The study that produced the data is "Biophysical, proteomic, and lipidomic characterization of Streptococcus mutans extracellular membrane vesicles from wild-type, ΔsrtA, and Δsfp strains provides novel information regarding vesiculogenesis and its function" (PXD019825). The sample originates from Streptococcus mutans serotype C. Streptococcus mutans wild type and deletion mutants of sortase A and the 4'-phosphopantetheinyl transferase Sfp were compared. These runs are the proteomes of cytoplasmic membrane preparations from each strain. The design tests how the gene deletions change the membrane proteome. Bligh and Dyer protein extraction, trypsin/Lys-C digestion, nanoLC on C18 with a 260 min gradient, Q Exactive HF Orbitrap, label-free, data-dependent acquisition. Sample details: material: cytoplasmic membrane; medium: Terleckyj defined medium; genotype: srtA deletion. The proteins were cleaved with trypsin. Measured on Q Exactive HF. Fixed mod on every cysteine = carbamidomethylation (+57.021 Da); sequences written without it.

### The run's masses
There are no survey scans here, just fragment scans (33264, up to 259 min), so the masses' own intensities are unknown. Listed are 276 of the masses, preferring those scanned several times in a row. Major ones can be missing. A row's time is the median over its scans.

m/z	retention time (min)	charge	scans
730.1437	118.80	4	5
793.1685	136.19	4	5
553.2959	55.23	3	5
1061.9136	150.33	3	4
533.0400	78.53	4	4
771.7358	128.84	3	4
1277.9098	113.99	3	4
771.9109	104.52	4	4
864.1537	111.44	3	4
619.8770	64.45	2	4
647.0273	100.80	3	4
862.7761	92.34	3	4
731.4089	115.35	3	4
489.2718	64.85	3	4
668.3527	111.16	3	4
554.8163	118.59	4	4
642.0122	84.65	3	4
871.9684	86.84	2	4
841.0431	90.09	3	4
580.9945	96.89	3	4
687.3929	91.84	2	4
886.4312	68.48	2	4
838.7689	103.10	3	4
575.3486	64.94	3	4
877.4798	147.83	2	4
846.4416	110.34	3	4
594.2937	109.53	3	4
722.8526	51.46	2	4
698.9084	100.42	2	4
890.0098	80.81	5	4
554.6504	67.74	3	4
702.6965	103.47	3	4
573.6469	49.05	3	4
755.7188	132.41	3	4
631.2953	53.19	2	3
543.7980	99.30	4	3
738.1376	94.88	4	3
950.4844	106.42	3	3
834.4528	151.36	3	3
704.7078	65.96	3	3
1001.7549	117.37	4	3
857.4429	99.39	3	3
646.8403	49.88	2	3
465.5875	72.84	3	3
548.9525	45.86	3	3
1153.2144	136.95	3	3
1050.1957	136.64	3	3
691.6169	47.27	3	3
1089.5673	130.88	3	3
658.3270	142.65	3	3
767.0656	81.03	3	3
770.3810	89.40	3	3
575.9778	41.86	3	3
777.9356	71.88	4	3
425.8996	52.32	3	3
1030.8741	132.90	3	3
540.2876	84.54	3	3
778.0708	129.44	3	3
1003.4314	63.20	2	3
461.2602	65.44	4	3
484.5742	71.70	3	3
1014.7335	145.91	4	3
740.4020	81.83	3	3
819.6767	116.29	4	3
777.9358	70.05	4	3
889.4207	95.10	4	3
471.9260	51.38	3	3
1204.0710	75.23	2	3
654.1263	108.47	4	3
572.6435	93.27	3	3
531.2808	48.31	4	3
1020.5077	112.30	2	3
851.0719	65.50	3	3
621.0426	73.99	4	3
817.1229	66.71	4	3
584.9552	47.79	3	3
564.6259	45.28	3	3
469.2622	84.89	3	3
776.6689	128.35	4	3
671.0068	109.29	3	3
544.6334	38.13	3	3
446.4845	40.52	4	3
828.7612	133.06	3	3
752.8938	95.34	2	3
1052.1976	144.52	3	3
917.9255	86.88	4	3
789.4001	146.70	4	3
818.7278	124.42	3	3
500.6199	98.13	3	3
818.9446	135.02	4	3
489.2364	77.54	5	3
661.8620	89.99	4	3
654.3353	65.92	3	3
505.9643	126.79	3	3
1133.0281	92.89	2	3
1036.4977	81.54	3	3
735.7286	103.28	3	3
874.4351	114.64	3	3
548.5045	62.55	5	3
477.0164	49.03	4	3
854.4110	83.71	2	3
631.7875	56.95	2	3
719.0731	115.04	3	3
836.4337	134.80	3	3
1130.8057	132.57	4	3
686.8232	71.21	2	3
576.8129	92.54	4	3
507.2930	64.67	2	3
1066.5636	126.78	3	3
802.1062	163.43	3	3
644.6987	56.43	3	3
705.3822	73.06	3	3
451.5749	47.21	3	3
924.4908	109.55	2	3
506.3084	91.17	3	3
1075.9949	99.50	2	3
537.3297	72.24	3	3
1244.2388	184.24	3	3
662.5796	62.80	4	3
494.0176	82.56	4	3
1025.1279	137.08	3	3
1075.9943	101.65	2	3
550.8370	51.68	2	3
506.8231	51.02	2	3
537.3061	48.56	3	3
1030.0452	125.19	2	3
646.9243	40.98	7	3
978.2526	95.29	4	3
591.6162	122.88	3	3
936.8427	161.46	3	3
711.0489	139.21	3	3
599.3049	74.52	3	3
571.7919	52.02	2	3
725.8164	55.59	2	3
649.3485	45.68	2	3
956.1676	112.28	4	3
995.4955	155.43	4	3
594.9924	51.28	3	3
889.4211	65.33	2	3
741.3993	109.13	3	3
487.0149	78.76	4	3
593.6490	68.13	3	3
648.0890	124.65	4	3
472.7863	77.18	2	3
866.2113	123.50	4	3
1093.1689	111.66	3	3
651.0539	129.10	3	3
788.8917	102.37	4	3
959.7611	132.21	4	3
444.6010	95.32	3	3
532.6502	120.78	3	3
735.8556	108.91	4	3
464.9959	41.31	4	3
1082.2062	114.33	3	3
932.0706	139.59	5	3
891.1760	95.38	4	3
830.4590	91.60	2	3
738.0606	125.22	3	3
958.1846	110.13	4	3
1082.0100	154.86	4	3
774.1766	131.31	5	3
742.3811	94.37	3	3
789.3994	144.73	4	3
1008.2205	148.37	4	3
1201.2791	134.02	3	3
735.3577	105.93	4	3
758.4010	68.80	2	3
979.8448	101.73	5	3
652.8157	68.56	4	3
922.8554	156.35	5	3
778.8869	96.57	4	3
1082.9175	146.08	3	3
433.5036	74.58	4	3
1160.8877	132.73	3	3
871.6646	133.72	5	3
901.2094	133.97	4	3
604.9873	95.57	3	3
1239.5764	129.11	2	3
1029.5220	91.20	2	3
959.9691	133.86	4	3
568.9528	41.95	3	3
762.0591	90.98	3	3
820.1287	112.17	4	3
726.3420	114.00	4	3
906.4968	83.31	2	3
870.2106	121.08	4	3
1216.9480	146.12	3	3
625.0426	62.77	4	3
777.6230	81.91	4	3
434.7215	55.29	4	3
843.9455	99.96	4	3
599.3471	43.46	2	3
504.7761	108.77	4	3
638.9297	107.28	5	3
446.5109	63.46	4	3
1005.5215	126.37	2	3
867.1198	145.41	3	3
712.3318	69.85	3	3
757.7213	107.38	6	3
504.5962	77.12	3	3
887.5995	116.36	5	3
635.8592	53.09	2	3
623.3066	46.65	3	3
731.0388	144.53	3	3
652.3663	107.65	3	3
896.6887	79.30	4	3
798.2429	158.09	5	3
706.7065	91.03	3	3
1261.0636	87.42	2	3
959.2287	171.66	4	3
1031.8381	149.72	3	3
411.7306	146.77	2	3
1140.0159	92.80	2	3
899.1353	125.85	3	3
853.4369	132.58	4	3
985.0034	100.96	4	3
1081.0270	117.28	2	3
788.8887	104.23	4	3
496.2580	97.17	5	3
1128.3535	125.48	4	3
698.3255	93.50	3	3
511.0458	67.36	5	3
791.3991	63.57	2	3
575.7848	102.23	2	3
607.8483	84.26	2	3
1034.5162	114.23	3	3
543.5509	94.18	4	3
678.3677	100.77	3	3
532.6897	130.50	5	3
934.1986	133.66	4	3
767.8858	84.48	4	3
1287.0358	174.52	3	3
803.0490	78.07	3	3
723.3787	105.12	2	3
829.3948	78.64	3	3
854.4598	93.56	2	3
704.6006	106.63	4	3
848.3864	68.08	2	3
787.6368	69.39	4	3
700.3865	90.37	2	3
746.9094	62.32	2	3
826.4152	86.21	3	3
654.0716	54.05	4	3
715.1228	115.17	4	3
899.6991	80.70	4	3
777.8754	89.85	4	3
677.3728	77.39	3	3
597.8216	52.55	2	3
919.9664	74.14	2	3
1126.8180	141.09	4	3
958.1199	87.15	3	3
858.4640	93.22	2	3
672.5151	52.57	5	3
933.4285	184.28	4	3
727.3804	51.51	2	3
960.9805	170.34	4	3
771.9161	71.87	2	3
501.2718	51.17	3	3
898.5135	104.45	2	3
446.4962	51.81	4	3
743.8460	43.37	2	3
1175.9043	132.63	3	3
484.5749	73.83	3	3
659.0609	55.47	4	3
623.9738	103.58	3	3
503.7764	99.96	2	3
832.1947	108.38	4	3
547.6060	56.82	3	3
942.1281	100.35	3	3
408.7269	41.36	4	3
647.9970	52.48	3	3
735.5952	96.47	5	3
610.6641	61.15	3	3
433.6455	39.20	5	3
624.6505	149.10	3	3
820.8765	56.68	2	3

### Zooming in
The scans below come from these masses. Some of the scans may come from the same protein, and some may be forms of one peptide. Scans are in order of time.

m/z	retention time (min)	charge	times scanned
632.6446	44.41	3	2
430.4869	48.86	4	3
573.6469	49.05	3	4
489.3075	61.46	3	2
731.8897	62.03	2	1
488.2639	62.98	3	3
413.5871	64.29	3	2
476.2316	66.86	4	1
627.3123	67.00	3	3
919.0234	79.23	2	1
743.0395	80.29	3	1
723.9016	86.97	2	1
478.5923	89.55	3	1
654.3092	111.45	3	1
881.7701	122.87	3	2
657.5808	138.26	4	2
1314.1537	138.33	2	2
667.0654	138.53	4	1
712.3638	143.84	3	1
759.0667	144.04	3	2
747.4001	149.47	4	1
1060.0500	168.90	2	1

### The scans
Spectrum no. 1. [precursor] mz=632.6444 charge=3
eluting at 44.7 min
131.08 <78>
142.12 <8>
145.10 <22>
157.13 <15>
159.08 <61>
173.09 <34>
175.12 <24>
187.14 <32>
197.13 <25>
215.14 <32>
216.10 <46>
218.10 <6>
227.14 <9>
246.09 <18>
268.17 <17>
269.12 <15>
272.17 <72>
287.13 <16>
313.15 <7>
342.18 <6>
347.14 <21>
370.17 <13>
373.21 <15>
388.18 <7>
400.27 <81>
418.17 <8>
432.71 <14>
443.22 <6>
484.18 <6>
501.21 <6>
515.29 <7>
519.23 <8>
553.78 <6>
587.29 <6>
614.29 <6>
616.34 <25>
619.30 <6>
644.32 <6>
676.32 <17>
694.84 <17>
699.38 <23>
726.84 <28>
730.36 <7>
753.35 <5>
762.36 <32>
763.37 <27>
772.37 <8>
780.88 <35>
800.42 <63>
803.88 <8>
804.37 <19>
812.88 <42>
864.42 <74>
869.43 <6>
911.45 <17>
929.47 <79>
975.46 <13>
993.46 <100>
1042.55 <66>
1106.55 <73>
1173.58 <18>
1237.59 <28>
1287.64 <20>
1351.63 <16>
Explained peaks: 175.12 (y1), 272.17 (y2), 400.27 (y3), 515.29 (y4), 616.34 (y5), 763.37 (y6), 864.42 (y7), 432.71 (y7++), 993.46 (y8), 1106.55 (y9), 553.78 (y9++), 1237.59 (y10), 619.30 (y10++), 1351.63 (y11), 676.32 (y11++), 726.84 (y12++), 762.36 (y13++), 869.43 (y15++), 159.08 (b2), 373.21 (b4), 812.88 (b15++), 699.38 (y6-CH4SO), 800.42 (y7-CH4SO), 929.47 (y8-CH4SO), 975.46 (y8-H2O), 1042.55 (y9-CH4SO), 1287.64 (y11-CH4SO), 644.32 (y11-CH4SO++), 694.84 (y12-CH4SO++), 730.36 (y13-CH4SO++), 753.35 (y13-H2O++), 772.37 (b8-H2O), 803.88 (b15-H2O++), 804.37 (b15-NH3++), 131.08 (a2), 145.10 (TA-CO internal), 173.09 (TA internal), 187.14 (IT-CO internal), 197.13 (IT-H2O internal), 215.14 (IT internal), 216.10 (TN internal), 218.10 (NM-CO internal), 246.09 (NM internal), 269.12 (ATN-H2O internal), 287.13 (ATN internal), 347.14 (TNM internal), 388.18 (TATN internal), 418.17 (ATNM internal)
Best candidate: SAITATNMLETM[+15.9949]TDKPR
How sure: high, 99%

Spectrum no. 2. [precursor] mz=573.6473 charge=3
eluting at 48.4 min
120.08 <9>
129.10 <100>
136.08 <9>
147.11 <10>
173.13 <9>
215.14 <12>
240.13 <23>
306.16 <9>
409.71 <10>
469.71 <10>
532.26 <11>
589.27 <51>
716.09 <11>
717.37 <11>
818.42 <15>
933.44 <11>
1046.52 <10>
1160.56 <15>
Explained peaks: 306.16 (y2), 532.26 (y4), 589.27 (y5), 717.37 (y6), 818.42 (y7), 409.71 (y7++), 933.44 (y8), 1046.52 (y9), 240.13 (b2-NH3), 120.08 (b2-H2O++)
Best candidate: QKVGFLLDTKGPEMR
How sure: high, 99%

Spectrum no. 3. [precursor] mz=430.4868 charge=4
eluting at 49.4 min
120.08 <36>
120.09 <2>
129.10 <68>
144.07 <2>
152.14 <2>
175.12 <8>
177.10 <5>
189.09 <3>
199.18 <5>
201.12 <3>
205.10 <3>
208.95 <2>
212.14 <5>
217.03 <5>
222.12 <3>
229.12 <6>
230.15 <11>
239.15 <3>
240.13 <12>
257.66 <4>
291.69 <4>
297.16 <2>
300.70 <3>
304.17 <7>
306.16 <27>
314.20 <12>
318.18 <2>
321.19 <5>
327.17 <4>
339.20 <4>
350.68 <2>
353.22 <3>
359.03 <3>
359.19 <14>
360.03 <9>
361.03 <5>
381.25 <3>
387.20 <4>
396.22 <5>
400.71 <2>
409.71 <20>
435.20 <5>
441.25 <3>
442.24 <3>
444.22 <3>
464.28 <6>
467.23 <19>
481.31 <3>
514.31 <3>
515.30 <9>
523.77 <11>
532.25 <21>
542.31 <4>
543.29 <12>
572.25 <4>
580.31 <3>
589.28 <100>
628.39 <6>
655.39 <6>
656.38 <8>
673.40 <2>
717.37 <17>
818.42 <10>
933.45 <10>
The same neutral mass as scan 2, in a different charge state. Recurring here: that scan's y2, y4, y5, y6, y7, y7++ and y8.
Explained peaks: 175.12 (y1), 306.16 (y2), 435.20 (y3), 532.25 (y4), 589.28 (y5), 717.37 (y6), 359.19 (y6++), 818.42 (y7), 409.71 (y7++), 933.45 (y8), 467.23 (y8++), 523.77 (y9++), 580.31 (y10++), 673.40 (b6), 572.25 (y5-NH3), 350.68 (y6-NH3++), 400.71 (y7-H2O++), 239.15 (b2-H2O), 240.13 (b2-NH3), 120.08 (b2-H2O++), 339.20 (b3-NH3), 396.22 (b4-NH3), 542.31 (b5-H2O), 543.29 (b5-NH3), 655.39 (b6-H2O), 656.38 (b6-NH3), 177.10 (GF-CO internal), 201.12 (LD-CO internal), 205.10 (GF internal), 212.14 (TK-H2O internal), 229.12 (LD internal), 230.15 (TK internal), 304.17 (VGF internal), 318.18 (GFL internal)
Best candidate: QKVGFLLDTKGPEMR
How sure: high, 99%

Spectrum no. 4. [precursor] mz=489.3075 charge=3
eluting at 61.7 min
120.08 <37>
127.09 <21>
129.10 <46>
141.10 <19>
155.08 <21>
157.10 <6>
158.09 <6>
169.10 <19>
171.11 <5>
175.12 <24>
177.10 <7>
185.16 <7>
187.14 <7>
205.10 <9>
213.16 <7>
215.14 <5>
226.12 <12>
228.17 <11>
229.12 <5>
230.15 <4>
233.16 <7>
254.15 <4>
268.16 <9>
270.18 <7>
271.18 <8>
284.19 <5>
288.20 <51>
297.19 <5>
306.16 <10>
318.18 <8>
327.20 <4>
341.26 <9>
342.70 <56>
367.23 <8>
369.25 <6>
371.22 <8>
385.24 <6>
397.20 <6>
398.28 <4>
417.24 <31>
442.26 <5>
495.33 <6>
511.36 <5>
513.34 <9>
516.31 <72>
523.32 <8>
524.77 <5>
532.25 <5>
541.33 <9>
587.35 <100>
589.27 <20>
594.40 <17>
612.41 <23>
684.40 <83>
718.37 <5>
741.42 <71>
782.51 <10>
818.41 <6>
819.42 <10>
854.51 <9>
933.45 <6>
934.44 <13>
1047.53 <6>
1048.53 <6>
Explained peaks: 175.12 (y1), 288.20 (y2), 417.24 (y3), 516.31 (y4), 587.35 (y5), 684.40 (y6), 342.70 (y6++), 741.42 (y7), 371.22 (y7++), 854.51 (y8), 228.17 (b2), 341.26 (b3), 511.36 (b5), 612.41 (b6), 782.51 (b8), 158.09 (y1-NH3), 271.18 (y2-NH3), 594.40 (b6-H2O), 127.09 (GP-CO internal), 141.10 (PA-CO internal), 155.08 (GP internal), 169.10 (PA internal), 171.11 (VA internal), 185.16 (IV-CO internal), 187.14 (TL-CO internal), 213.16 (IV internal), 215.14 (TL internal), 226.12 (GPA internal), 229.12 (VE internal), 268.16 (LGP internal), 284.19 (IVA internal), 385.24 (IVAT internal), 397.20 (PAVE internal)
Best candidate: VKIVATLGPAVEIR
How sure: high, 98%
Likely also present: VGFLLDTKGPEMR, 3+, precursor 488.26. Ions: 157.10 (b2), 306.16 (y2), 532.25 (y4), 589.27 (y5), 818.41 (y7), 933.45 (y8)

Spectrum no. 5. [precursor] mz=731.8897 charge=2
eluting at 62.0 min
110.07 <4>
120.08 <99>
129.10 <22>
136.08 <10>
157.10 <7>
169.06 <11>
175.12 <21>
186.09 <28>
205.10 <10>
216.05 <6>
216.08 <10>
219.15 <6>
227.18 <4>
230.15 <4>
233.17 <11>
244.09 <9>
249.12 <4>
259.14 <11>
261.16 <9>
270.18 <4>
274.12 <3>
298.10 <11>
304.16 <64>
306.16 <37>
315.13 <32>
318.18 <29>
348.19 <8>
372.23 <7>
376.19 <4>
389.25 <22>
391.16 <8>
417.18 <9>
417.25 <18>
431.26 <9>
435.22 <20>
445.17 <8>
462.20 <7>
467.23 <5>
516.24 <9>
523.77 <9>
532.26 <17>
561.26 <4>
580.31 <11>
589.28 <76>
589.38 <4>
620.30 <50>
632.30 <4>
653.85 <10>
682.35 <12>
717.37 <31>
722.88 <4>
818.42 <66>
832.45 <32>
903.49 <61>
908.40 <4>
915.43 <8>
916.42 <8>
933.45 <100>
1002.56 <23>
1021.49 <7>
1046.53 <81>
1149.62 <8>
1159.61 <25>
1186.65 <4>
Against scan 3, the neutral mass is about 256.15 Da lighter. Shared peaks include that scan's y4, y5, y6, y7, y8, y8++, y9++ and y10++. Moved by the same mass: scan 3's b6 to 417.25 (b4 here).
Explained peaks: 175.12 (y1), 306.16 (y2), 532.26 (y4), 589.28 (y5), 717.37 (y6), 818.42 (y7), 933.45 (y8), 467.23 (y8++), 1046.53 (y9), 523.77 (y9++), 1159.61 (y10), 580.31 (y10++), 653.85 (y11++), 682.35 (y12++), 157.10 (b2), 304.16 (b3), 417.25 (b4), 915.43 (y8-H2O), 916.42 (y8-NH3), 129.10 (a2), 389.25 (a4), 722.88 (p-H2O++), 205.10 (GF internal), 227.18 (LL internal), 230.15 (TK internal), 233.17 (FL-CO internal), 261.16 (FL internal), 318.18 (GFL internal), 431.26 (GFLL internal), 120.08 (immonium F)
Best candidate: VGFLLDTKGPEMR
How sure: high, 99%
Likely also present: ANEFVAVLGQSGSGK, 2+, precursor 732.38. Ions: 186.09 (b2), 315.13 (b3), 348.19 (y4), 462.20 (b4), 561.26 (b5), 620.30 (y7), 632.30 (b6), 832.45 (y9), 903.49 (y10), 1002.56 (y11)

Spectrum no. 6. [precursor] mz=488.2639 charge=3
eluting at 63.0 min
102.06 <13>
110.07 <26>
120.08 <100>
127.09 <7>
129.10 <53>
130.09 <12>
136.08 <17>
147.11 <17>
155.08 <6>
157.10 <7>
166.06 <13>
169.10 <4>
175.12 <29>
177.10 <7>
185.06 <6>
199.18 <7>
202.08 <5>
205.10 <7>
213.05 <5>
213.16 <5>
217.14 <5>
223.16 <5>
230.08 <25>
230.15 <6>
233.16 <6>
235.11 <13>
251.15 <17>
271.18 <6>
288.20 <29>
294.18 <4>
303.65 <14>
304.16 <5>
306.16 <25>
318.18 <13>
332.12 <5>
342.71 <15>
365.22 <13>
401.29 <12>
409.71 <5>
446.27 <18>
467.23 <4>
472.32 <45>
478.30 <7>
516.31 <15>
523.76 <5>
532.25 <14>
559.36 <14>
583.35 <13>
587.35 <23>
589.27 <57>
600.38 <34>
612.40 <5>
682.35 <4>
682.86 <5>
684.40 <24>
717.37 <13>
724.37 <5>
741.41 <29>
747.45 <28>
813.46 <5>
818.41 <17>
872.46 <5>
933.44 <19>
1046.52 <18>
The same neutral mass as scan 5, at another charge. The peaks in common include that scan's y5, y6, y7, y8, y8++, y9, y9++ and y12++.
Explained peaks: 175.12 (y1), 306.16 (y2), 532.25 (y4), 589.27 (y5), 717.37 (y6), 818.41 (y7), 409.71 (y7++), 933.44 (y8), 467.23 (y8++), 1046.52 (y9), 523.76 (y9++), 682.35 (y12++), 157.10 (b2), 304.16 (b3), 129.10 (a2), 318.18 (GFL internal), 102.06 (immonium E), 120.08 (immonium F), 682.86 (y12++ iso1)
Best candidate: VGFLLDTKGPEMR
How sure: high, 99%

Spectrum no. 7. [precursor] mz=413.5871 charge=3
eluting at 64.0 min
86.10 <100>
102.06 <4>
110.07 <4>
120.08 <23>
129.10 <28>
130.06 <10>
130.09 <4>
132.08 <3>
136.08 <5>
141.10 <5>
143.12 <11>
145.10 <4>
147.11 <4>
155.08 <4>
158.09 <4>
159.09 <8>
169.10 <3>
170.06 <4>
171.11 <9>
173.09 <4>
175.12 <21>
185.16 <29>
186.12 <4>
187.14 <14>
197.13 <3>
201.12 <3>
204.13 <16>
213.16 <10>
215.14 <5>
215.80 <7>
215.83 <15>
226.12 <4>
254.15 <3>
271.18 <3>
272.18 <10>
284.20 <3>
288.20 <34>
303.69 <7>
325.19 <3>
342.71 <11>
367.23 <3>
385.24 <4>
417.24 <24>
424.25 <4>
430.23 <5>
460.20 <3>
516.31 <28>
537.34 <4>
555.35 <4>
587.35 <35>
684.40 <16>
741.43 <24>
Against scan 4, this peptide measures about 227.16 Da lighter. Recurring here: that scan's y1, y2, y3, y4, y5, y6, y6++ and y7. Shifted by that mass: that scan's b5 to 284.20 (b3 here), b6 to 385.24 (b4 here), b8 to 555.35 (b6 here).
Explained peaks: 175.12 (y1), 288.20 (y2), 417.24 (y3), 516.31 (y4), 587.35 (y5), 684.40 (y6), 342.71 (y6++), 741.43 (y7), 213.16 (b2), 284.20 (b3), 385.24 (b4), 555.35 (b6), 158.09 (y1-NH3), 271.18 (y2-NH3), 367.23 (b4-H2O), 537.34 (b6-H2O), 185.16 (a2), 141.10 (PA-CO internal), 143.12 (VA-CO internal), 145.10 (AT-CO internal), 155.08 (GP internal), 169.10 (PA internal), 171.11 (VA internal), 173.09 (AT internal), 187.14 (TL-CO internal), 197.13 (TL-H2O internal), 215.14 (TL internal), 226.12 (GPA internal), 325.19 (GPAV internal), 86.10 (immonium L/I), 102.06 (immonium E)
Best candidate: IVATLGPAVEIR
How sure: high, 99%

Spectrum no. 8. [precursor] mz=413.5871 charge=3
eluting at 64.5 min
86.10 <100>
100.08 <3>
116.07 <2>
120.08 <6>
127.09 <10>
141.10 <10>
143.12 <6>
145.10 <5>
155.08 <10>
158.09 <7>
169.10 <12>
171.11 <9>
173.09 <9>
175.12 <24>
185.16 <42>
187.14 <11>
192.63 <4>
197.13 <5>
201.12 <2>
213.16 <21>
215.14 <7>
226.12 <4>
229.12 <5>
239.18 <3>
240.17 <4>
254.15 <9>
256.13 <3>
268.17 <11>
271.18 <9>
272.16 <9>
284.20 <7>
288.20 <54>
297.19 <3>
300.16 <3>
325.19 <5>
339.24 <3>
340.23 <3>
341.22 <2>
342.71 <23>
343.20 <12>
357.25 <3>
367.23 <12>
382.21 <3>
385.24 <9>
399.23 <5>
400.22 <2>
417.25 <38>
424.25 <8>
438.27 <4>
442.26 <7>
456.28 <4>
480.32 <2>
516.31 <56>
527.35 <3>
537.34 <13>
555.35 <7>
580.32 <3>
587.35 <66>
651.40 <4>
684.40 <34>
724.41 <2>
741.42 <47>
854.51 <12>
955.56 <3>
The same precursor as scan 7. Recurring here: scan 7's y1, y2, y3, y4, y5, y6, y6++ and y7.
Explained peaks: 175.12 (y1), 288.20 (y2), 417.25 (y3), 516.31 (y4), 587.35 (y5), 684.40 (y6), 342.71 (y6++), 741.42 (y7), 854.51 (y8), 955.56 (y9), 213.16 (b2), 284.20 (b3), 385.24 (b4), 555.35 (b6), 158.09 (y1-NH3), 271.18 (y2-NH3), 399.23 (y3-H2O), 367.23 (b4-H2O), 480.32 (b5-H2O), 537.34 (b6-H2O), 185.16 (a2), 357.25 (a4), 527.35 (a6), 127.09 (GP-CO internal), 141.10 (PA-CO internal), 143.12 (VA-CO internal), 145.10 (AT-CO internal), 155.08 (GP internal), 169.10 (PA internal), 171.11 (VA internal), 173.09 (AT internal), 187.14 (TL-CO internal), 197.13 (TL-H2O internal), 201.12 (VE-CO internal), 215.14 (TL internal), 226.12 (GPA internal), 229.12 (VE internal), 254.15 (VAT-H2O internal), 268.17 (LGP internal), 272.16 (VAT internal), 300.16 (AVE internal), 325.19 (GPAV internal), 86.10 (immonium L/I)
Best candidate: IVATLGPAVEIR
How sure: high, 99%

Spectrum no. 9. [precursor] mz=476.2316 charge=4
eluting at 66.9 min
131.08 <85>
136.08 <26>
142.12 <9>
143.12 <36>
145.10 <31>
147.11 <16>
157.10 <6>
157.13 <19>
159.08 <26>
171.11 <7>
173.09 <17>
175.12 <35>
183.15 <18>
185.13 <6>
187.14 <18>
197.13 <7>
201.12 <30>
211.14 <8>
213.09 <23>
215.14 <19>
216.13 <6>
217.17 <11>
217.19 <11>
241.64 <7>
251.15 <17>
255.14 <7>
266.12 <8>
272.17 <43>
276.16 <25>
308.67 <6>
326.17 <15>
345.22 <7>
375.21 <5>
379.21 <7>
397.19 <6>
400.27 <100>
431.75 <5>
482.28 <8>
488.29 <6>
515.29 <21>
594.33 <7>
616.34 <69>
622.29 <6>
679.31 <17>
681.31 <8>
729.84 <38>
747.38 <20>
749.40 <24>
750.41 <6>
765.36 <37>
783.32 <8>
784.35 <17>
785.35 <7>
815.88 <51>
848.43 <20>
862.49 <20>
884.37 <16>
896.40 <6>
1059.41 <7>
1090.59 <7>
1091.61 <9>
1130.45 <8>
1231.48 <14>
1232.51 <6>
Against scan 1, the neutral mass is about 5.99 Da heavier. The peaks in common include scan 1's b2, y1, y2, y3, y4 and y5. Moved by the same mass, divided by the ion's charge: that scan's b15++ to 815.88, y10++ to 622.29, y11++ to 679.31, y12++ to 729.84, y13++ to 765.36.
Explained peaks: 175.12 (y1), 272.17 (y2), 400.27 (y3), 515.29 (y4), 616.34 (y5), 308.67 (y5++), 747.38 (y6), 848.43 (y7), 622.29 (y10++), 679.31 (y11++), 729.84 (y12++), 765.36 (y13++), 159.08 (b2), 815.88 (b15++), 255.14 (y2-NH3), 131.08 (a2), 145.10 (TA-CO internal), 157.13 (AI-CO internal), 173.09 (TA internal), 185.13 (AI internal), 187.14 (IT-CO internal), 197.13 (IT-H2O internal), 215.14 (IT internal)
Best candidate: SAITATNMLETMTDKPR and a sodium ion in place of a proton (+21.982 Da), position not fixed by the fragments
How sure: fairly high, 90%

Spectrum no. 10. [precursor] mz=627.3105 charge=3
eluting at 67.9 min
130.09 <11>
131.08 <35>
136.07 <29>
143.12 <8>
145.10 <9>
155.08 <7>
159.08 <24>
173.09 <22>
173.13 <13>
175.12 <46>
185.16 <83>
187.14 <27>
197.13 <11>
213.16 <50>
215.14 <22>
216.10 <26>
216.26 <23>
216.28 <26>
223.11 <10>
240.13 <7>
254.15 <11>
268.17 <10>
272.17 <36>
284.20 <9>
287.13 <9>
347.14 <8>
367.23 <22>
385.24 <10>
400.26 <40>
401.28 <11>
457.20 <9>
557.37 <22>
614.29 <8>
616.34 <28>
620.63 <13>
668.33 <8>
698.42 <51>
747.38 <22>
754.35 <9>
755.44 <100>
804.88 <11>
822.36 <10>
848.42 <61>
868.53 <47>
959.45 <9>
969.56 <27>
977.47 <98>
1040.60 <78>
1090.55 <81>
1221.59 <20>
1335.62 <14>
Compared with scan 1, the neutral mass is about 16.00 Da lighter. Recurring here: scan 1's b2, y1, y2, y3 and y5. Shifted by that mass, divided by the ion's charge: scan 1's b15++ to 804.88, y6 to 747.38, y7 to 848.42, y8 to 977.47, y9 to 1090.55.
Explained peaks: 175.12 (y1), 272.17 (y2), 400.26 (y3), 616.34 (y5), 747.38 (y6), 848.42 (y7), 977.47 (y8), 1090.55 (y9), 1221.59 (y10), 1335.62 (y11), 668.33 (y11++), 754.35 (y13++), 159.08 (b2), 804.88 (b15++), 959.45 (y8-H2O), 254.15 (b3-H2O), 131.08 (a2), 145.10 (TA-CO internal), 155.08 (TA-H2O internal), 173.09 (TA internal), 187.14 (IT-CO internal), 197.13 (IT-H2O internal), 215.14 (IT internal), 216.10 (TN internal), 287.13 (ATN internal), 347.14 (TNM internal)
Best candidate: SAITATNMLETMTDKPR
How sure: high, 99%

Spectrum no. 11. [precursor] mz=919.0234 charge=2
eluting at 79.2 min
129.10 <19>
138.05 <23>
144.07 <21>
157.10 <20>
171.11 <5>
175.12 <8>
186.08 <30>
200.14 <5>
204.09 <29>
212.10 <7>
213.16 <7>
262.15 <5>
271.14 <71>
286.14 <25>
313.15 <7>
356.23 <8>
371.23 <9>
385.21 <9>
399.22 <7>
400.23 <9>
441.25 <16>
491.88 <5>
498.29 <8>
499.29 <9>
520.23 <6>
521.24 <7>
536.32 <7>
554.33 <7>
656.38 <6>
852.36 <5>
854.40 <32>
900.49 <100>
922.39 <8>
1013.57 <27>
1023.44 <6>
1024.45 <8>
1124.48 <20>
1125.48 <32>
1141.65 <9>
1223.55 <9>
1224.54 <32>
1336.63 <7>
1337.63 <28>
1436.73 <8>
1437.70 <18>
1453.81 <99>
Explained peaks: 175.12 (y1), 656.38 (y6), 900.49 (y8), 1013.57 (y9), 1141.65 (y10), 1453.81 (y13), 157.10 (b2), 271.14 (b3), 498.29 (y9-H2O++), 129.10 (a2), 212.10 (PN internal), 313.15 (PNT internal), 385.21 (ALAE internal), 441.25 (PNTK internal), 554.33 (PNTKI internal)
Best candidate: GVNIPNTKIPFPALAER
How sure: high, 99%

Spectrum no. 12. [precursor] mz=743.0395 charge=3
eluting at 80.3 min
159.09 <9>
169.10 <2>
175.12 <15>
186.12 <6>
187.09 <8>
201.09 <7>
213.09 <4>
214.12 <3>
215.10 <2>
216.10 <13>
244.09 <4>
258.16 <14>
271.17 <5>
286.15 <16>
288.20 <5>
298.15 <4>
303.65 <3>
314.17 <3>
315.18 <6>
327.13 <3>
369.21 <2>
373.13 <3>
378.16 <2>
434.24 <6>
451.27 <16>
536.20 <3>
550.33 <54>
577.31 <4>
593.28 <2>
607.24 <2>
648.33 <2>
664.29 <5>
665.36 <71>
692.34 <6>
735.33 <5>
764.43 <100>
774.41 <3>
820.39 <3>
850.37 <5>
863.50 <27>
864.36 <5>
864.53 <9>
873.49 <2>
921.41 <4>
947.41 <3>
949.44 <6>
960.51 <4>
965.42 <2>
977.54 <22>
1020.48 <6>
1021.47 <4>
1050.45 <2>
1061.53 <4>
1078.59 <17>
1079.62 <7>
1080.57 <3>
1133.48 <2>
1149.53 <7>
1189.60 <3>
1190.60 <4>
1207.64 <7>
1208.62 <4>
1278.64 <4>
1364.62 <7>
Explained peaks: 175.12 (y1), 288.20 (y2), 451.27 (y3), 550.33 (y4), 665.36 (y5), 764.43 (y6), 863.50 (y7), 977.54 (y8), 1078.59 (y9), 1207.64 (y10), 286.15 (b2), 577.31 (b4), 692.34 (b5), 820.39 (b6), 949.44 (b7), 1020.48 (b8), 1149.53 (b9), 1364.62 (b11), 271.17 (y2-NH3), 434.24 (y3-NH3), 648.33 (y5-NH3), 960.51 (y8-NH3), 1190.60 (y10-NH3), 258.16 (a2), 186.12 (NV-CO internal), 201.09 (EA internal), 214.12 (NV internal), 215.10 (VD internal), 216.10 (TN internal), 244.09 (DQ internal), 314.17 (VVD internal), 315.18 (WK internal), 373.13 (DQE internal), 378.16 (DVY internal), 536.20 (YDQE internal), 593.28 (WKYD internal), 159.09 (immonium W)
Best candidate: VWKYDQEAETNVVDVYIR
How sure: high, 99%

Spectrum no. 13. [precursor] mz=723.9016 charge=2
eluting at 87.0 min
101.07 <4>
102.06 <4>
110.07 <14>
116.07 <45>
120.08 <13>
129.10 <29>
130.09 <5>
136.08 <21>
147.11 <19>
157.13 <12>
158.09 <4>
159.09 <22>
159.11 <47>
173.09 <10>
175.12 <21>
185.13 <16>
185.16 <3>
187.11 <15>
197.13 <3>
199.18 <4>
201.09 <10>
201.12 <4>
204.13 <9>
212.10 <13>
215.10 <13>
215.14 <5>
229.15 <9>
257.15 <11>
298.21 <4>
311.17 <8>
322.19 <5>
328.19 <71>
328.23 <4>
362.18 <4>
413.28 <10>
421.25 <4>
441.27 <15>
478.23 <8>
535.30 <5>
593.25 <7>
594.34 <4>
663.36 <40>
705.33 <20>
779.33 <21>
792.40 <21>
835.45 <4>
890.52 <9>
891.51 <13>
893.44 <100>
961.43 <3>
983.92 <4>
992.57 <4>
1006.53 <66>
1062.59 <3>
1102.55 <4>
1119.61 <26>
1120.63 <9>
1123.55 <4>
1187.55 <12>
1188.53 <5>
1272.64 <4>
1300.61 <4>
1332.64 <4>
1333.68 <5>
Explained peaks: 175.12 (y1), 322.19 (y2), 421.25 (y3), 535.30 (y4), 663.36 (y6), 792.40 (y7), 893.44 (y8), 1006.53 (y9), 1119.61 (y10), 185.13 (b2), 328.19 (b3), 441.27 (b4), 158.09 (y1-NH3), 157.13 (a2), 413.28 (a4), 187.11 (AE[+14.0157]-CO internal), 197.13 (IT-H2O internal), 215.10 (AE[+14.0157] internal), 215.14 (IT internal), 229.15 (E[+14.0157]L-CO internal), 257.15 (E[+14.0157]L internal), 102.06 (immonium E), 120.08 (immonium F)
Best candidate: IAE[+14.0157]LITEGANVFR
How sure: fairly high, 90%

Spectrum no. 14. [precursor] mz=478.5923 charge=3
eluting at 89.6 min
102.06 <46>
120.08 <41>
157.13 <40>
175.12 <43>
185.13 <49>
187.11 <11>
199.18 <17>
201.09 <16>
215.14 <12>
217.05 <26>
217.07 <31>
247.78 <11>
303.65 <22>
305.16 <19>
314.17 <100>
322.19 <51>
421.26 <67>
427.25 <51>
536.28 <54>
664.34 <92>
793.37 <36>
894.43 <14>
Compared with scan 13, the neutral mass is about 13.03 Da lighter. The peaks in common include scan 13's b2, y1, y2 and y3.
Explained peaks: 175.12 (y1), 322.19 (y2), 421.26 (y3), 536.28 (y4), 664.34 (y6), 894.43 (y8), 185.13 (b2), 314.17 (b3), 427.25 (b4), 305.16 (y2-NH3), 157.13 (a2), 201.09 (AE internal), 215.14 (IT internal), 102.06 (immonium E), 120.08 (immonium F)
Best candidate: IAELITEGAN[+0.9840]VFR
How sure: high, 99%

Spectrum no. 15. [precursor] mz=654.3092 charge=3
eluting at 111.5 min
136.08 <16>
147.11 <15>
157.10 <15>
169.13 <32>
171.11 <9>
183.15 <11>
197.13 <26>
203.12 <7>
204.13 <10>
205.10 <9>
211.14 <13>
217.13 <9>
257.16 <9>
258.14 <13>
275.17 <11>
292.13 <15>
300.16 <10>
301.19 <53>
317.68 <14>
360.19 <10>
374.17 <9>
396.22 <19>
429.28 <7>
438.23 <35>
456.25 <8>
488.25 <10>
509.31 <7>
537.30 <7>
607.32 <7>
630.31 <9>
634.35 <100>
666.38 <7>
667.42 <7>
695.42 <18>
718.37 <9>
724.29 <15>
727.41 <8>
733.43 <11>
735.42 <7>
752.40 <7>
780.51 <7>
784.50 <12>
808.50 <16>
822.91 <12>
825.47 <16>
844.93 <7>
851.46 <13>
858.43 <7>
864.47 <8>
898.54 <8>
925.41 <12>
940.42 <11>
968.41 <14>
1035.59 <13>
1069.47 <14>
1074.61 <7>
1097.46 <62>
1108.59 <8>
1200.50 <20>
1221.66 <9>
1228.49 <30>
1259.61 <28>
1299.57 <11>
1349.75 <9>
Explained peaks: 147.11 (y1), 275.17 (y2), 438.23 (y3), 537.30 (y4), 634.35 (y5), 317.68 (y5++), 733.43 (y6), 864.47 (y7), 1259.61 (y10), 630.31 (y10++), 1097.46 (b10), 1228.49 (b11), 257.16 (y2-H2O), 258.14 (y2-NH3), 1069.47 (a10), 1200.50 (a11), 300.16 (GIE internal), 360.19 (PVY internal), 488.25 (PVYQ internal), 136.08 (immonium Y)
Best candidate: GDMGIEVPFEMVPVYQK with a sodium ion in place of a proton (+21.982 Da); the site is not settled
How sure: fairly high, 90%

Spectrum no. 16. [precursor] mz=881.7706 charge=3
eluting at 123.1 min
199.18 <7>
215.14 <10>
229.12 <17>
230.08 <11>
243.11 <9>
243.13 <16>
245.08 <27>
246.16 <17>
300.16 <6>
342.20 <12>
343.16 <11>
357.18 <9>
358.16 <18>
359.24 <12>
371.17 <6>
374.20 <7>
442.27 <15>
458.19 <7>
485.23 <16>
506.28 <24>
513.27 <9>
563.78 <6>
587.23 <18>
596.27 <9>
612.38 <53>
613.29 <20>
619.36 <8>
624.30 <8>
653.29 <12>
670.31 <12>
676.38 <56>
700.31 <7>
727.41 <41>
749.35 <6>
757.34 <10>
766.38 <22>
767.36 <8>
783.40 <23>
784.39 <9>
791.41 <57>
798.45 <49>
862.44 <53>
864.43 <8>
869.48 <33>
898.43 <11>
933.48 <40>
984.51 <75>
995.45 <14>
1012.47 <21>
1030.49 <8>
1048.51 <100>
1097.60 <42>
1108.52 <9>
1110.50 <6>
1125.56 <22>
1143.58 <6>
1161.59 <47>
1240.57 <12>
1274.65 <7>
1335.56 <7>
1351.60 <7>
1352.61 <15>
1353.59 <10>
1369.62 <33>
Explained peaks: 246.16 (y2), 359.24 (y3), 506.28 (y4), 619.36 (y5), 676.38 (y6), 791.41 (y7), 862.44 (y8), 933.48 (y9), 1048.51 (y10), 1161.59 (y11), 243.13 (b2), 357.18 (b3), 485.23 (b4), 613.29 (b5), 670.31 (b6), 783.40 (b7), 898.43 (b8), 1012.47 (b9), 1125.56 (b10), 1240.57 (b11), 1369.62 (b12), 442.27 (y4-CH4SO), 612.38 (y6-CH4SO), 727.41 (y7-CH4SO), 798.45 (y8-CH4SO), 869.48 (y9-CH4SO), 984.51 (y10-CH4SO), 1030.49 (y10-H2O), 1097.60 (y11-CH4SO), 1143.58 (y11-H2O), 864.43 (y16-H2O++), 596.27 (b5-NH3), 653.29 (b6-NH3), 766.38 (b7-NH3), 995.45 (b9-NH3), 1108.52 (b10-NH3), 1351.60 (b12-H2O), 1352.61 (b12-NH3), 215.14 (a2), 229.12 (ID internal), 230.08 (DN internal), 243.11 (NQ internal), 245.08 (DE internal), 300.16 (IDA internal), 342.20 (IID internal), 343.16 (IDN internal), 358.16 (IDE internal), 371.17 (NQQ internal), 458.19 (DNID internal)
Best candidate: IENQQGIDNIDEIIDAADGIM[+15.9949]IAR
How sure: high, 99%

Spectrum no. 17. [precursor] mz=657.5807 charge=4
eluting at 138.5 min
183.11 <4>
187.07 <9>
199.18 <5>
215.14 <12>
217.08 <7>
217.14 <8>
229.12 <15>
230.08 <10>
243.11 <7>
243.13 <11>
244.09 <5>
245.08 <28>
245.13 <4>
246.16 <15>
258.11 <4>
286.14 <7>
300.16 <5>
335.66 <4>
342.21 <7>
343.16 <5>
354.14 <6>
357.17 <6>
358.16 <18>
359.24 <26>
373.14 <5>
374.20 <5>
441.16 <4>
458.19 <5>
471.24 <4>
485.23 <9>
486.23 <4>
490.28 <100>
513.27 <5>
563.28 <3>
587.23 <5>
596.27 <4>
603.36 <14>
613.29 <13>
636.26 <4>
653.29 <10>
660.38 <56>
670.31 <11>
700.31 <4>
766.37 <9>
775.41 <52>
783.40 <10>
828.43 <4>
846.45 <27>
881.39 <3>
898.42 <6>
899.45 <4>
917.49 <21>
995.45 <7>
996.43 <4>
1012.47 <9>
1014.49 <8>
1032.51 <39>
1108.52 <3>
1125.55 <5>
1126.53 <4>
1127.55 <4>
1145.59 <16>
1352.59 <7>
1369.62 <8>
Against scan 16, this peptide measures about 16.00 Da lighter. Shared peaks include that scan's b6, b7, b8, b9, b10, b12, y2 and y3. Shifted by that mass: that scan's y4 to 490.28, y5 to 603.36, y6 to 660.38, y7 to 775.41, y8 to 846.45.
Explained peaks: 246.16 (y2), 359.24 (y3), 490.28 (y4), 603.36 (y5), 660.38 (y6), 775.41 (y7), 846.45 (y8), 917.49 (y9), 1032.51 (y10), 1145.59 (y11), 243.13 (b2), 357.17 (b3), 485.23 (b4), 613.29 (b5), 670.31 (b6), 783.40 (b7), 898.42 (b8), 1012.47 (b9), 1125.55 (b10), 1369.62 (b12), 828.43 (y8-H2O), 1014.49 (y10-H2O), 1127.55 (y21-NH3++), 596.27 (b5-NH3), 653.29 (b6-NH3), 766.37 (b7-NH3), 881.39 (b8-NH3), 995.45 (b9-NH3), 1108.52 (b10-NH3), 1352.59 (b12-NH3), 215.14 (a2), 187.07 (DA internal), 217.08 (DE-CO internal), 217.14 (IM-CO internal), 229.12 (ID internal), 230.08 (DN internal), 243.11 (NQ internal), 244.09 (EN internal), 245.08 (DE internal), 245.13 (IM internal), 258.11 (DAA internal), 286.14 (GID internal), 300.16 (IDA internal), 343.16 (IDN internal), 358.16 (IDE internal), 373.14 (DAAD internal), 458.19 (DNID internal), 471.24 (IDEI internal)
Best candidate: IENQQGIDNIDEIIDAADGIMIAR
How sure: high, 99%

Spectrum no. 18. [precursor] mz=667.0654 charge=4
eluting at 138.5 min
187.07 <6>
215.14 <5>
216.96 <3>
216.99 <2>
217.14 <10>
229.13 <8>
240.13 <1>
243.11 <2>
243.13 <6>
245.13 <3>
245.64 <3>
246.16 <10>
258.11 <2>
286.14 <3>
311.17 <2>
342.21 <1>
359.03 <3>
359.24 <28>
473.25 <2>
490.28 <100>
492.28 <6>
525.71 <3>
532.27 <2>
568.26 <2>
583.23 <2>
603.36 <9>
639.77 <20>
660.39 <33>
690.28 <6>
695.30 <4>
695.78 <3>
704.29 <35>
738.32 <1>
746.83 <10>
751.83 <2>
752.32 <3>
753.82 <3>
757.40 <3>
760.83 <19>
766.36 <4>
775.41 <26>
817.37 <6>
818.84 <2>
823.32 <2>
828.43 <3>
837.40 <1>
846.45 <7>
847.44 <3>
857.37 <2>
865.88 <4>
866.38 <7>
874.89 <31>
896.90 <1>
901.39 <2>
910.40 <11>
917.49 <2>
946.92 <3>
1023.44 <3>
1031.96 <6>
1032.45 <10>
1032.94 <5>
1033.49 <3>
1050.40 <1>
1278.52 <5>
Explained peaks: 246.16 (y2), 359.24 (y3), 490.28 (y4), 245.64 (y4++), 603.36 (y5), 660.39 (y6), 775.41 (y7), 846.45 (y8), 917.49 (y9), 243.13 (b2), 1278.52 (b11), 229.13 (y2-NH3), 342.21 (y3-NH3), 473.25 (y4-NH3), 757.40 (y7-H2O), 828.43 (y8-H2O), 766.36 (b7-NH3), 215.14 (a2), 187.07 (DA internal), 217.14 (IM-CO internal), 243.11 (NQ internal), 245.13 (IM internal), 258.11 (DAA internal), 286.14 (DGI internal)
Best candidate: IENQQGIDNIDEIIDAADGIMIAR, carrying a calcium ion in place of two protons (+37.947 Da) at an undetermined site
How sure: low, 40%

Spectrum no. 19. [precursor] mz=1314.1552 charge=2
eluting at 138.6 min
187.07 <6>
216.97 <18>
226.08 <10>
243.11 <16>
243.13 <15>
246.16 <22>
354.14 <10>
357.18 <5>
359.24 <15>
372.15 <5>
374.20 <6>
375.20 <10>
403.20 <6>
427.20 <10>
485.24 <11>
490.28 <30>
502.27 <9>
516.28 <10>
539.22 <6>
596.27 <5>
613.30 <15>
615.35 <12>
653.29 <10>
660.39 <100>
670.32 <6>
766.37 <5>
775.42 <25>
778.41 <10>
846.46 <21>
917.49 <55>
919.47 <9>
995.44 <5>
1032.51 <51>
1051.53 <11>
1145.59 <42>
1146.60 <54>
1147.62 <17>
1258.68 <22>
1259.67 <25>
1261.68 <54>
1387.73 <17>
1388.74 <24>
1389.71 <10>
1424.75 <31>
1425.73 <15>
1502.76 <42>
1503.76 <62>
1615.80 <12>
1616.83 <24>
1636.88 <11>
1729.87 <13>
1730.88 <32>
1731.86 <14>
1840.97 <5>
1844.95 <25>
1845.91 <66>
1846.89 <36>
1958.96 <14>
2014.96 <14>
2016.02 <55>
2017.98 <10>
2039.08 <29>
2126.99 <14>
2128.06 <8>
The same neutral mass as scan 17, at another charge and at about the same time. Shared peaks include that scan's y3, y4, y6, y7, y8, y9, y10 and y11.
Explained peaks: 246.16 (y2), 359.24 (y3), 490.28 (y4), 660.39 (y6), 775.42 (y7), 846.46 (y8), 917.49 (y9), 1032.51 (y10), 1145.59 (y11), 1258.68 (y12), 1387.73 (y13), 1502.76 (y14), 1729.87 (y16), 243.13 (b2), 357.18 (b3), 485.24 (b4), 613.30 (b5), 670.32 (b6), 596.27 (b5-NH3), 653.29 (b6-NH3), 766.37 (b7-NH3), 995.44 (b9-NH3), 187.07 (DA internal), 243.11 (NQ internal), 354.14 (ENQ-H2O internal), 372.15 (ENQ internal), 1146.60 (y11 iso1), 1388.74 (y13 iso1), 1503.76 (y14 iso1)
Best candidate: IENQQGIDNIDEIIDAADGIMIAR
How sure: high, 99%

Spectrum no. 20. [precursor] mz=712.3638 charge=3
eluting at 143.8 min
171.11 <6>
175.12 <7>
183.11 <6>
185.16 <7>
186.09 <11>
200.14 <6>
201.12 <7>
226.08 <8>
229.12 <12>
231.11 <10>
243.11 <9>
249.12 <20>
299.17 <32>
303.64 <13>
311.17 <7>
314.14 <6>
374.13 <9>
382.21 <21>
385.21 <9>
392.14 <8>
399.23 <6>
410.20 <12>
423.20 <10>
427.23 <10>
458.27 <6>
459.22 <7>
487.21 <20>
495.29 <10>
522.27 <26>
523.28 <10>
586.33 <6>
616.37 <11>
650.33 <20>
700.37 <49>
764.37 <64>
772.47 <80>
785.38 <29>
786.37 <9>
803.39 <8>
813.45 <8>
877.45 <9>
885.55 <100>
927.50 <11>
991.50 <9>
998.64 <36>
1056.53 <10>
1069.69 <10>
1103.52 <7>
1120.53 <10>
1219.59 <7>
Explained peaks: 175.12 (y1), 423.20 (y3), 522.27 (y4), 650.33 (y5), 764.37 (y6), 877.45 (y7), 991.50 (y8), 1120.53 (y9), 392.14 (b3), 803.39 (b7), 458.27 (y4-CH4SO), 586.33 (y5-CH4SO), 700.37 (y6-CH4SO), 927.50 (y8-CH4SO), 374.13 (b3-H2O), 487.21 (b4-H2O), 785.38 (b7-H2O), 786.37 (b7-NH3), 249.12 (a2), 299.17 (LNA internal)
Best candidate: EFDLLNALVENINQVM[+15.9949]TR
How sure: high, 99%
Likely also present: LGANAILGVSIAVAR, 2+, precursor 712.93. Ions: 171.11 (b2), 427.23 (b5), 616.37 (y6), 772.47 (y8), 885.55 (y9)

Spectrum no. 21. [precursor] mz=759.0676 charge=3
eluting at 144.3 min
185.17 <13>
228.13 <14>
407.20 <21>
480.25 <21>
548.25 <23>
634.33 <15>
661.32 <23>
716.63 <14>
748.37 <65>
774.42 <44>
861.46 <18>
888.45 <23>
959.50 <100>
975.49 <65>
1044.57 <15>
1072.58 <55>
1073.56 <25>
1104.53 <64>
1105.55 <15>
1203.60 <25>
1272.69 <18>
Explained peaks: 407.20 (y3), 634.33 (y5), 748.37 (y6), 861.46 (y7), 975.49 (y8), 1104.53 (y9), 1203.60 (y10), 548.25 (b4), 661.32 (b5), 774.42 (b6), 888.45 (b7), 959.50 (b8), 480.25 (b8++), 1072.58 (b9), 1044.57 (a9), 228.13 (LN internal)
Best candidate: REFDLLNALVENINQVMTR
How sure: high, 99%

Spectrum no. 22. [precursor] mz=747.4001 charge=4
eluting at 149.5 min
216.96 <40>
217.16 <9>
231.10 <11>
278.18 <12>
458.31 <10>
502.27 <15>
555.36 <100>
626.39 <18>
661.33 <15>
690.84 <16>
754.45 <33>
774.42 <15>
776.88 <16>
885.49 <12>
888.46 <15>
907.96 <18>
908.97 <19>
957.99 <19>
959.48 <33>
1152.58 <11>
Relative to scan 21, this peptide measures about 711.39 Da heavier. Shared peaks include that scan's b5, b6, b7 and b8.
Explained peaks: 957.99 (y16++), 661.33 (b5), 774.42 (b6), 888.46 (b7), 959.48 (b8)
Best candidate: REFDLLNALVENINQVMTREELLAR
How sure: low, 60%

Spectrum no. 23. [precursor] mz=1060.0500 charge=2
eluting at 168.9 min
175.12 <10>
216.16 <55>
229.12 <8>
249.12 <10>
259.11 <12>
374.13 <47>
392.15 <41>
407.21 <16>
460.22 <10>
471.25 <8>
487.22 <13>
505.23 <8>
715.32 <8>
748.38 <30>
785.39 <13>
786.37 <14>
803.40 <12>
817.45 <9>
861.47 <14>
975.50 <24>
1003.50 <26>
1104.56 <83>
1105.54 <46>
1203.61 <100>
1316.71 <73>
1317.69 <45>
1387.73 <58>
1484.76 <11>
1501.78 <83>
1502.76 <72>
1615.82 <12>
Against scan 20, this peptide measures about 15.98 Da lighter. Shared peaks include scan 20's b3, b7 and y1. Moved by the same mass: that scan's y3 to 407.21, y6 to 748.38, y7 to 861.47, y8 to 975.50, y9 to 1104.56.
Explained peaks: 175.12 (y1), 407.21 (y3), 748.38 (y6), 861.47 (y7), 975.50 (y8), 1104.56 (y9), 1203.61 (y10), 1316.71 (y11), 1387.73 (y12), 1501.78 (y13), 392.15 (b3), 505.23 (b4), 803.40 (b7), 1484.76 (y13-NH3), 259.11 (b2-H2O), 374.13 (b3-H2O), 487.22 (b4-H2O), 715.32 (b6-NH3), 785.39 (b7-H2O), 786.37 (b7-NH3), 249.12 (a2), 229.12 (DL internal)
Best candidate: EFDLLNALVENINQVMTR
How sure: high, 99%

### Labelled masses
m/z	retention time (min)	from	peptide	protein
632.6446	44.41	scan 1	SAITATNMLETM[+15.9949]TDKPR	pyk
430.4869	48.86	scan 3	QKVGFLLDTKGPEMR	pyk
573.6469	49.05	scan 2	QKVGFLLDTKGPEMR	pyk
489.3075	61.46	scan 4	VKIVATLGPAVEIR	pyk
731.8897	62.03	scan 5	VGFLLDTKGPEMR	pyk
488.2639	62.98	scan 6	VGFLLDTKGPEMR	pyk
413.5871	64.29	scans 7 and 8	IVATLGPAVEIR	pyk
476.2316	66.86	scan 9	SAITATNMLETMTDKPR with a sodium ion in place of a proton (+21.982 Da); the site is not settled	pyk
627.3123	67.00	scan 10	SAITATNMLETMTDKPR	pyk
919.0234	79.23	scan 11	GVNIPNTKIPFPALAER	pyk
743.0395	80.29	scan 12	VWKYDQEAETNVVDVYIR	gcrR
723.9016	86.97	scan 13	IAE[+14.0157]LITEGANVFR	pyk
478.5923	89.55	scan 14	IAELITEGAN[+0.9840]VFR	pyk
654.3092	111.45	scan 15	GDMGIEVPFEMVPVYQK plus a sodium ion in place of a proton (+21.982 Da), site not determined	pyk
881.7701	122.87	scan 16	IENQQGIDNIDEIIDAADGIM[+15.9949]IAR	pyk
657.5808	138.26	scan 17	IENQQGIDNIDEIIDAADGIMIAR	pyk
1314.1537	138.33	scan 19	IENQQGIDNIDEIIDAADGIMIAR	pyk
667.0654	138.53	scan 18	IENQQGIDNIDEIIDAADGIMIAR with a calcium ion in place of two protons (+37.947 Da) (unlocalised) (only a guess)	pyk, if the peptide is right
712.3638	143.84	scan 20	EFDLLNALVENINQVM[+15.9949]TR	gcrR
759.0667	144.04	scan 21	REFDLLNALVENINQVMTR	gcrR
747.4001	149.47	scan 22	REFDLLNALVENINQVMTREELLAR (uncertain)	gcrR, if the peptide is right
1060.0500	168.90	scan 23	EFDLLNALVENINQVMTR	gcrR

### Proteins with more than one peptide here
- Scans 1, 2, 3, 4, 5, 6, 7, 8, 9, 10, 11, 13, 14, 15, 16, 17 and 19: 9 peptides of Pyruvate kinase (pyk, A0AAX1K3G1). These scans cover residues 5-18, 42-54, 81-95, 185-201, 249-289 and 301-317 of its 500 residues. Scan 18 may belong here too.
- Scans 12, 20, 21 and 23: 3 peptides of Transcriptional regulatory protein DltR (gcrR, Q9S151). These scans cover residues 159-177 and 184-201 of its 230 residues. Scan 22 may belong here too.